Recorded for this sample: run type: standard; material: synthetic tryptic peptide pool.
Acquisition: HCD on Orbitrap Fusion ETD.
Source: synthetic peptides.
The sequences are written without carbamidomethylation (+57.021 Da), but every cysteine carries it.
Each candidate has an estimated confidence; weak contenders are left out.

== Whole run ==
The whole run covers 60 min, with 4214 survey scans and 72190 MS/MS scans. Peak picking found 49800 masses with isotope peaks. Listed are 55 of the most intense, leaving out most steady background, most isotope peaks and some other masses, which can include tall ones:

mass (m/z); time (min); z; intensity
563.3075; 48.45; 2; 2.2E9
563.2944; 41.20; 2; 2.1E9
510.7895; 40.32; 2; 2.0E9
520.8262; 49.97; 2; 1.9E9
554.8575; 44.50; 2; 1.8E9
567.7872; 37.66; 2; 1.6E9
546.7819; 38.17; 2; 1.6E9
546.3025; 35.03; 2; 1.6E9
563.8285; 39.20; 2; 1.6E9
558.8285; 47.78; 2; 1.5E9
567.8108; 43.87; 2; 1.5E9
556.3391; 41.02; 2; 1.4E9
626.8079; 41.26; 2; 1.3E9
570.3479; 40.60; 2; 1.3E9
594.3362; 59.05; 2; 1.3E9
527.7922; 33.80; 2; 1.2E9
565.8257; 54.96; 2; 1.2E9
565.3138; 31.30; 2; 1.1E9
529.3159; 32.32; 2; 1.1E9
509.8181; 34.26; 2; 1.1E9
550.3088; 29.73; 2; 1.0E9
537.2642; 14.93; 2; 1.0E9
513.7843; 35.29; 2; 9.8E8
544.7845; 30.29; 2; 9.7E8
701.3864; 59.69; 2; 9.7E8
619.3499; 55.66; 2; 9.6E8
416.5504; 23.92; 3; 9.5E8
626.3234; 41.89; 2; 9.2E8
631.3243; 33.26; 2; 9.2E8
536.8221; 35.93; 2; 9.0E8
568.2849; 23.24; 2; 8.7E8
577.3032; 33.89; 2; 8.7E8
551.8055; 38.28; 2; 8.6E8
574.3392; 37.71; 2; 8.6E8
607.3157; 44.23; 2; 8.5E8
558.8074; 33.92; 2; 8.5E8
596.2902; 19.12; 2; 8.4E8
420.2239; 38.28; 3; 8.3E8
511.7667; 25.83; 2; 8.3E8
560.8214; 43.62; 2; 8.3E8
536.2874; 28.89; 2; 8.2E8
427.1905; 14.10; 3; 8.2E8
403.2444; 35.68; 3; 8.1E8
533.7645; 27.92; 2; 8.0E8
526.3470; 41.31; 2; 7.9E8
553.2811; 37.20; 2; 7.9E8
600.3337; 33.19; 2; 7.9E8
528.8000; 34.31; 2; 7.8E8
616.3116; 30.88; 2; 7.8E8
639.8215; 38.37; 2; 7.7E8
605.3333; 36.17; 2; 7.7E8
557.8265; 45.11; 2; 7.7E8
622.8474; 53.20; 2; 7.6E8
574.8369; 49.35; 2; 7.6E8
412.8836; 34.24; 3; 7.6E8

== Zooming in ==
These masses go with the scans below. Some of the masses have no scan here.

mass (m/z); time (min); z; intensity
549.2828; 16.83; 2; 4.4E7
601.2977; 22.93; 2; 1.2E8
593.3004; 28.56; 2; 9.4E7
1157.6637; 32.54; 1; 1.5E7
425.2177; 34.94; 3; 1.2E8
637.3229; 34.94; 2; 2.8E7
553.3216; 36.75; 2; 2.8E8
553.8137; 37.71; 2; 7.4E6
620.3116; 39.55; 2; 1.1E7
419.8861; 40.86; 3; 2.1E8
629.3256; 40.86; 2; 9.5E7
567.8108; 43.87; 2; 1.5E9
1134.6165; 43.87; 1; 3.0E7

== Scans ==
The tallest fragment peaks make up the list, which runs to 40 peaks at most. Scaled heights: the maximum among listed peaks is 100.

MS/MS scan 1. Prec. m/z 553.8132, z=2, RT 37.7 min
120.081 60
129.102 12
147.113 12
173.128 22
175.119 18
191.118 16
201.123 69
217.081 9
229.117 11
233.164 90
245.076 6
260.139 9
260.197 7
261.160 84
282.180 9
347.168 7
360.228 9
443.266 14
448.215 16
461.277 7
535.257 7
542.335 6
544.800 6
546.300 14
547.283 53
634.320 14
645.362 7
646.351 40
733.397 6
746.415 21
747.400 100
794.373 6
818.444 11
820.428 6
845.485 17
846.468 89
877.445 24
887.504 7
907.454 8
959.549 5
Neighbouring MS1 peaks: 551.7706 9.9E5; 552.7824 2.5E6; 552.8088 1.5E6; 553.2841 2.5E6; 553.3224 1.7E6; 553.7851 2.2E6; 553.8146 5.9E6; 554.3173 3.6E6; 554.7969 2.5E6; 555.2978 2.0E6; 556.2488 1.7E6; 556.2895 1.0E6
Suggested sequence: FLVTVVTGN(deam)R (95%)
Annotated peaks:
Imm-F	120.081
internal-VT-CO	173.128
y1	175.119
internal-VT	201.123
a2	233.164
b2	261.160
y3	347.168
b3	360.228
b4-H2O	443.266
y4	448.215
b4	461.277
b5-H2O	542.335
y5	547.283
y6	646.351
y7	747.400
y8	846.468
y9	959.549

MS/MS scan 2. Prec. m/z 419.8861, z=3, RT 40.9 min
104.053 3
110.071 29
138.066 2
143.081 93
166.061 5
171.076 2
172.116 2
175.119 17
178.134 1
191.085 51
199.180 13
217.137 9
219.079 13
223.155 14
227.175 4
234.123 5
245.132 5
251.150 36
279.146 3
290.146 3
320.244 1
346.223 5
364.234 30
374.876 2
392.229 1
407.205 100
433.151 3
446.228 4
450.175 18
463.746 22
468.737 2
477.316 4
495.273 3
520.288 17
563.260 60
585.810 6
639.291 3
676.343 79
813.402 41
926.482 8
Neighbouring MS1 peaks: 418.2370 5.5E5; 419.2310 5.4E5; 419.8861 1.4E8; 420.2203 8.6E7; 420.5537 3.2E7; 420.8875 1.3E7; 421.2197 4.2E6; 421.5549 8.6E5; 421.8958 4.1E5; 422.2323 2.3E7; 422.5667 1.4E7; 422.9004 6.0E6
Suggested sequence: SMILHLLCDR (99%)
Annotated peaks:
Imm-M	104.053
Imm-H	110.071
y1	175.119
a2	191.085
internal-IL-CO	199.180
internal-MI-CO	217.137
b2	219.079
internal-LH-CO	223.155
internal-IL	227.175
internal-MI	245.132
internal-LH	251.150
y2	290.146
internal-ILH	364.234
y6++	407.205
y3-NH3	433.151
y3	450.175
y7++	463.746
internal-ILHL	477.316
internal-MILH	495.273
y8++	520.288
y4	563.260
y9++	585.810
y5	676.343
y6	813.402
y7	926.482

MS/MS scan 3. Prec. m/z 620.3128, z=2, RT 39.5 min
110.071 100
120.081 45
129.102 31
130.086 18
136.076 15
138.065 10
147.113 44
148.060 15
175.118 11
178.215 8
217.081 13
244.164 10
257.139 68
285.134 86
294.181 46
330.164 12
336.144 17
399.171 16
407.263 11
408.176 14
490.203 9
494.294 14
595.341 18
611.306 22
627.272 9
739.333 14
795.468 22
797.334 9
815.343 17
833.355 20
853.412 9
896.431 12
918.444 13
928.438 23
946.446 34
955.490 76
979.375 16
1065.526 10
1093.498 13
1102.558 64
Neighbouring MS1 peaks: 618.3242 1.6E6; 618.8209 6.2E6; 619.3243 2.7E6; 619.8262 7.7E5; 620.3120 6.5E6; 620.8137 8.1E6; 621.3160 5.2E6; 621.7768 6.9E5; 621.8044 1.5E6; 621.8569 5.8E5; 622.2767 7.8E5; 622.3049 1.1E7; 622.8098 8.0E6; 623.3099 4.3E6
Suggested sequence: HFCSITSLFK (99%)
Annotated peaks:
Imm-H	110.071
Imm-F	120.081
y1-H2O	129.102
y1-NH3	130.086
y1	147.113
a2	257.139
b2	285.134
y2	294.181
y3	407.263
b7-H2O++	408.176
y4	494.294
y5	595.341
p-H2O++	611.306
b5-H2O	627.272
y7	795.468
b7-H2O	815.343
b7	833.355
a8	918.444
b8-H2O	928.438
b8	946.446
y8	955.490
a9	1065.526
b9	1093.498
y9	1102.558

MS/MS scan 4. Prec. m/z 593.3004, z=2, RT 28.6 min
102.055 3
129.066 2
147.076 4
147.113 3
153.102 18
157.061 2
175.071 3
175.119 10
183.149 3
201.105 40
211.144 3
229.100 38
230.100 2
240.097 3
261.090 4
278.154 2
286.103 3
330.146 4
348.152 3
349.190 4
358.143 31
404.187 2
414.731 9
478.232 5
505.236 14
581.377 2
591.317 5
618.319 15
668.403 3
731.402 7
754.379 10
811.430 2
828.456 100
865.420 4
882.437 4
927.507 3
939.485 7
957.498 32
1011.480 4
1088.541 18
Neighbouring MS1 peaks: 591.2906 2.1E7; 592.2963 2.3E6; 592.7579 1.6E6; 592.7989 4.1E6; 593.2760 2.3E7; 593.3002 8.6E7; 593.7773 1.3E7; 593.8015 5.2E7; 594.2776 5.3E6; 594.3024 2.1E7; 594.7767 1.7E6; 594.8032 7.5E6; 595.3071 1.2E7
Suggested sequence: PMEPIITNDR (99%)
Annotated peaks:
Imm-E	102.055
y1	175.119
internal-PI-CO	183.149
a2	201.105
internal-PI	211.144
b2	229.100
b2 13C	230.100
internal-ME	261.090
a3	330.146
b3	358.143
y3	404.187
y7++	414.731
y4	505.236
y5	618.319
y6	731.402
y7-NH3	811.430
y7	828.456
y8-H2O	939.485
y8	957.498
b9	1011.480
y9	1088.541

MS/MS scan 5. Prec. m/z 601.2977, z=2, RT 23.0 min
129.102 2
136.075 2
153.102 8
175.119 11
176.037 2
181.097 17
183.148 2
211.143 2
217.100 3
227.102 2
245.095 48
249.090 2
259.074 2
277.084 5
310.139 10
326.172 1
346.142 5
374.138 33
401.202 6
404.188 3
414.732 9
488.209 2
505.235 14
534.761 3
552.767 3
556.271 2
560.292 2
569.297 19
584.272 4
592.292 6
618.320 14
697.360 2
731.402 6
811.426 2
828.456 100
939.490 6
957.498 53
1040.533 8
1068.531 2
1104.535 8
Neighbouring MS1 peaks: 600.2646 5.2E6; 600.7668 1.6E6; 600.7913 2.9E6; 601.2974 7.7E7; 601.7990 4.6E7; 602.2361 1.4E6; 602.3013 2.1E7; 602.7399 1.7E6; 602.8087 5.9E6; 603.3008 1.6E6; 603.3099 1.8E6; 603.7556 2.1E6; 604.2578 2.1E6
Compared with scan 4, this peptide measures about 15.99 Da heavier. Shared peaks include that scan's y1, y3, y4, y5, y6, y7, y7++ and y8. Shifted by that mass: scan 4's b2 to 245.095, b3 to 374.138, y9 to 1104.535.
Suggested sequence: PM(ox)EPIITNDR (99%)
Annotated peaks:
y1	175.119
b2-CH4SO	181.097
internal-PI-CO	183.148
internal-PI	211.143
a2	217.100
internal-EP	227.102
b2	245.095
internal-M(ox)E-CO	249.090
internal-M(ox)E-H2O	259.074
internal-M(ox)E	277.084
b3-CH4SO	310.139
a3	346.142
b3	374.138
y3	404.188
y7++	414.732
y4-NH3	488.209
y4	505.235
y9++	552.767
a5	556.271
p-CH4SO++	569.297
b5	584.272
p-H2O++	592.292
y5	618.320
b6	697.360
y6	731.402
y7-NH3	811.426
y7	828.456
y8-H2O	939.490
y8	957.498
y9-CH4SO	1040.533
y9	1104.535

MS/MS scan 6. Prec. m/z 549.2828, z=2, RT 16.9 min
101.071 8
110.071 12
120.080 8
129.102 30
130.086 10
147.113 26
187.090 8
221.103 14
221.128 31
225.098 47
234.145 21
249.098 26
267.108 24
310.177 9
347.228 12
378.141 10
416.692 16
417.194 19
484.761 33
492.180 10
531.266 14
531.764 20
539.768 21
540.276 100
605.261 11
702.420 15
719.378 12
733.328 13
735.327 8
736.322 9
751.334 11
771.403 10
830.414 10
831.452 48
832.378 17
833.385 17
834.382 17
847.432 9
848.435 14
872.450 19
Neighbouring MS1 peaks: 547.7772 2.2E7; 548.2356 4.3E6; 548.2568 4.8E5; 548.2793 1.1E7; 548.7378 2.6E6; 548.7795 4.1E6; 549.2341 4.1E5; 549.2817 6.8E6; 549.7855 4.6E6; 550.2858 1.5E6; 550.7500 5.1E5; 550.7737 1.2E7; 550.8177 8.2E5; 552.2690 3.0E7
Suggested sequence: EHENLQLSK (99%)
Annotated peaks:
Imm-Q	101.071
Imm-H	110.071
y1-H2O	129.102
y1-NH3	130.086
y1	147.113
y2	234.145
b2-H2O	249.098
b2	267.108
y3	347.228
b3-H2O	378.141
y8++	484.761
b4-H2O	492.180
p-H2O++	540.276
b5-H2O	605.261
y6	702.420
b6-H2O	733.328
b6	751.334
y7	831.452

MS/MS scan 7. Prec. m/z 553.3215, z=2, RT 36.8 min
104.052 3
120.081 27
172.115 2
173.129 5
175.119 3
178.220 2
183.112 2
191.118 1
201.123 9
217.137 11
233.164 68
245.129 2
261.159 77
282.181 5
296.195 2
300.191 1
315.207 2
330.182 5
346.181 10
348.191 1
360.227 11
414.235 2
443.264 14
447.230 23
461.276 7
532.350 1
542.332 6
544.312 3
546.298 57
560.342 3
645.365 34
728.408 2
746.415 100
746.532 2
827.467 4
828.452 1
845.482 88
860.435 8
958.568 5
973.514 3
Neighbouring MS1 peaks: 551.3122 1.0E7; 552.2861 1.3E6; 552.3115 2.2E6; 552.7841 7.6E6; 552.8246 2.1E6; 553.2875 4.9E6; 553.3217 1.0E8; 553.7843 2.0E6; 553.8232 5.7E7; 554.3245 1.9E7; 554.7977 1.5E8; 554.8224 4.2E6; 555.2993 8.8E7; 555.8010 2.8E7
Against scan 1, the neutral mass is about 0.98 Da lighter. The peaks in common include scan 1's b2, b3, b4 and y1. Moved by the same mass: that scan's y3 to 346.181, y4 to 447.230, y5 to 546.298, y6 to 645.365, y7 to 746.415.
Suggested sequence: FLVTVVTGNR (99%)
Annotated peaks:
Imm-F	120.081
internal-VT-CO	173.129
y1	175.119
internal-VT-H2O	183.112
internal-VT	201.123
a2	233.164
b2	261.159
internal-VTV-H2O	282.181
internal-VTV	300.191
y3	346.181
b3	360.227
y8-H2O++	414.235
b4-H2O	443.264
y4	447.230
b4	461.276
a5	532.350
b5-H2O	542.332
p-H2O++	544.312
y5	546.298
b5	560.342
y6	645.365
y7-H2O	728.408
y7	746.415
y8-H2O	827.467
y8-NH3	828.452
y8	845.482
y9	958.568

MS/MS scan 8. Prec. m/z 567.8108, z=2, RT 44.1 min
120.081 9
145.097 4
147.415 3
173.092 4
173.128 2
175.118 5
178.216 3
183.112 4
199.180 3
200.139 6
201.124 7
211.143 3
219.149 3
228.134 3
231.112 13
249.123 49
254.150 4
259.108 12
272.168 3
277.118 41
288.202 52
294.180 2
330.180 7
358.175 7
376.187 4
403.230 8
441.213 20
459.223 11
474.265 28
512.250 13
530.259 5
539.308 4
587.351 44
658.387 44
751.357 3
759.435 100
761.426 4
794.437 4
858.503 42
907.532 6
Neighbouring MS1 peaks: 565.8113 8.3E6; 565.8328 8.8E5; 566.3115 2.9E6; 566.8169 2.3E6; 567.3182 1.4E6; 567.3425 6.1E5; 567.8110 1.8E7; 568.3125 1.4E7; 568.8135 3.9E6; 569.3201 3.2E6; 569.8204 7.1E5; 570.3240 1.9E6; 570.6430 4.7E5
Suggested sequence: EFVTALADLR (99%)
Annotated peaks:
Imm-F	120.081
internal-TA-CO	145.097
internal-TA	173.092
internal-VT-CO	173.128
y1	175.118
internal-VT-H2O	183.112
internal-VT	201.124
a2	249.123
b2-H2O	259.108
b2	277.118
y2	288.202
y5++	294.180
b3-H2O	358.175
b3	376.187
y3	403.230
b4-H2O	459.223
y4	474.265
b5-H2O	530.259
y5	587.351
y6	658.387
y7	759.435
y8	858.503

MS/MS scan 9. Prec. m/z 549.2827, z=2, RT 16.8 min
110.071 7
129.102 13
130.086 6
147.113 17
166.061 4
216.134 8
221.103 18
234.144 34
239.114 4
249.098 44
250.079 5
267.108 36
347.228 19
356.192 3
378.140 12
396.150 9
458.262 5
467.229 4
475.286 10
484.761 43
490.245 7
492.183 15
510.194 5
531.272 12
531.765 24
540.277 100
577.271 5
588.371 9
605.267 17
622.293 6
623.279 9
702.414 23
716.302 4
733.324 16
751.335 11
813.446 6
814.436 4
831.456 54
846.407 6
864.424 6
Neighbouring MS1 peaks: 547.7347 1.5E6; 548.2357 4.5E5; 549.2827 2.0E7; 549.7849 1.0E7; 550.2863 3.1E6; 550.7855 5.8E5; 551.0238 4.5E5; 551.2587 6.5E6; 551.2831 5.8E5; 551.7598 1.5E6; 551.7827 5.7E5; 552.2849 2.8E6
The same precursor as scan 6 and at about the same time. Shared peaks include that scan's b2, b6, y1, y2, y3, y6, y7 and y8++.
Suggested sequence: EHENLQLSK (99%)
Annotated peaks:
Imm-H	110.071
y1-H2O	129.102
y1-NH3	130.086
y1	147.113
y2-H2O	216.134
y2	234.144
a2	239.114
b2-H2O	249.098
b2	267.108
y3	347.228
internal-NLQ	356.192
b3-H2O	378.140
b3	396.150
y4-NH3	458.262
b8-H2O++	467.229
y4	475.286
y8++	484.761
b4-H2O	492.183
b4	510.194
p-H2O++	540.277
y5	588.371
b5-H2O	605.267
b5	623.279
y6	702.414
b6-H2O	733.324
b6	751.335
y7-H2O	813.446
y7-NH3	814.436
y7	831.456
b7-H2O	846.407
b7	864.424

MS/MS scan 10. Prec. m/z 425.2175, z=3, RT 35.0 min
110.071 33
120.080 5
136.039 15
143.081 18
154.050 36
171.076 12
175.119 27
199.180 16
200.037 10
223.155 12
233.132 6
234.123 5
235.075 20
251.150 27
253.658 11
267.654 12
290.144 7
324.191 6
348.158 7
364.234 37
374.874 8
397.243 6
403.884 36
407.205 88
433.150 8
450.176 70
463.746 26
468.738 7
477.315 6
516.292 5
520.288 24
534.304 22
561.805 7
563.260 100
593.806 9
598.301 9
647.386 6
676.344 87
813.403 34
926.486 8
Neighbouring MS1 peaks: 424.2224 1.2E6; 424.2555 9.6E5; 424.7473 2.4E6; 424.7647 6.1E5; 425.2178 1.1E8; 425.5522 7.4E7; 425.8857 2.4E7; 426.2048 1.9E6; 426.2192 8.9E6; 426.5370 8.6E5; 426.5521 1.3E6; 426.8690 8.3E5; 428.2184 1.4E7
Compared with scan 2, this peptide measures about 15.99 Da heavier. The peaks in common include that scan's y3, y4, y5, y6, y6++, y7, y7++ and y8++. Moved by the same mass, divided by the ion's charge: that scan's b2 to 235.075, y9++ to 593.806.
Suggested sequence: SM(ox)ILHLLCDR (99%)
Annotated peaks:
Imm-H	110.071
b2-CH4SO	171.076
y1	175.119
internal-LH-CO	223.155
b2	235.075
internal-LH	251.150
y2	290.144
b3	348.158
internal-ILH	364.234
b4-CH4SO	397.243
p-CH4SO+++	403.884
y6++	407.205
y3-NH3	433.150
y3	450.176
y7++	463.746
internal-ILHL	477.315
y8++	520.288
b5-CH4SO	534.304
y9-CH4SO++	561.805
y4	563.260
y9++	593.806
b5	598.301
b6-CH4SO	647.386
y5	676.344
y6	813.403
y7	926.486

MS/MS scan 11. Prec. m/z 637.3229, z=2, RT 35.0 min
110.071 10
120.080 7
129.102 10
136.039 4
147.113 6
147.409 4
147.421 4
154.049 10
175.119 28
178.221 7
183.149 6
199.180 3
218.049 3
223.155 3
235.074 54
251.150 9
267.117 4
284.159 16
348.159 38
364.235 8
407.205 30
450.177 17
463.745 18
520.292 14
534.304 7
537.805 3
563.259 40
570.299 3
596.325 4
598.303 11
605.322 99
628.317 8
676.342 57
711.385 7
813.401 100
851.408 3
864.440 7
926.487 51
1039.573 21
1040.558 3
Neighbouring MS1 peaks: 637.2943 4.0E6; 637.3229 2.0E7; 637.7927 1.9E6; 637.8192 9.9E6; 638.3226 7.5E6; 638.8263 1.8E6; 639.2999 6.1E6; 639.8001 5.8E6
Same neutral mass as scan 10, in a different charge state and at about the same time. Shared peaks include that scan's y3, y4, y5, y6, y6++, y7, y7++ and y8++.
Suggested sequence: SM(ox)ILHLLCDR (99%)
Annotated peaks:
Imm-H	110.071
y1	175.119
internal-LH-CO	223.155
b2	235.074
internal-LH	251.150
b3-CH4SO	284.159
b3	348.159
internal-ILH	364.235
y6++	407.205
y3	450.177
y7++	463.745
y8++	520.292
b5-CH4SO	534.304
y4	563.259
a5	570.299
b5	598.303
p-CH4SO++	605.322
p-H2O++	628.317
y5	676.342
b6	711.385
y6	813.401
y7	926.487
y8	1039.573

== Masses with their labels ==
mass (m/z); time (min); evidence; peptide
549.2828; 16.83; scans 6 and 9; EHENLQLSK
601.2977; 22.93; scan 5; PM(ox)EPIITNDR
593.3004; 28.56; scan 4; PMEPIITNDR
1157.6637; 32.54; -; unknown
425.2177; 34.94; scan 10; SM(ox)ILHLLCDR
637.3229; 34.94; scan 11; SM(ox)ILHLLCDR
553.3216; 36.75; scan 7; FLVTVVTGNR
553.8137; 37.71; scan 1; FLVTVVTGN(deam)R
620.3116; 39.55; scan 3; HFCSITSLFK
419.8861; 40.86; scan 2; SMILHLLCDR
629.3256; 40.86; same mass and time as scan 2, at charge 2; SMILHLLCDR
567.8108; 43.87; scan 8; EFVTALADLR
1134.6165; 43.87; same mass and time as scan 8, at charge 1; EFVTALADLR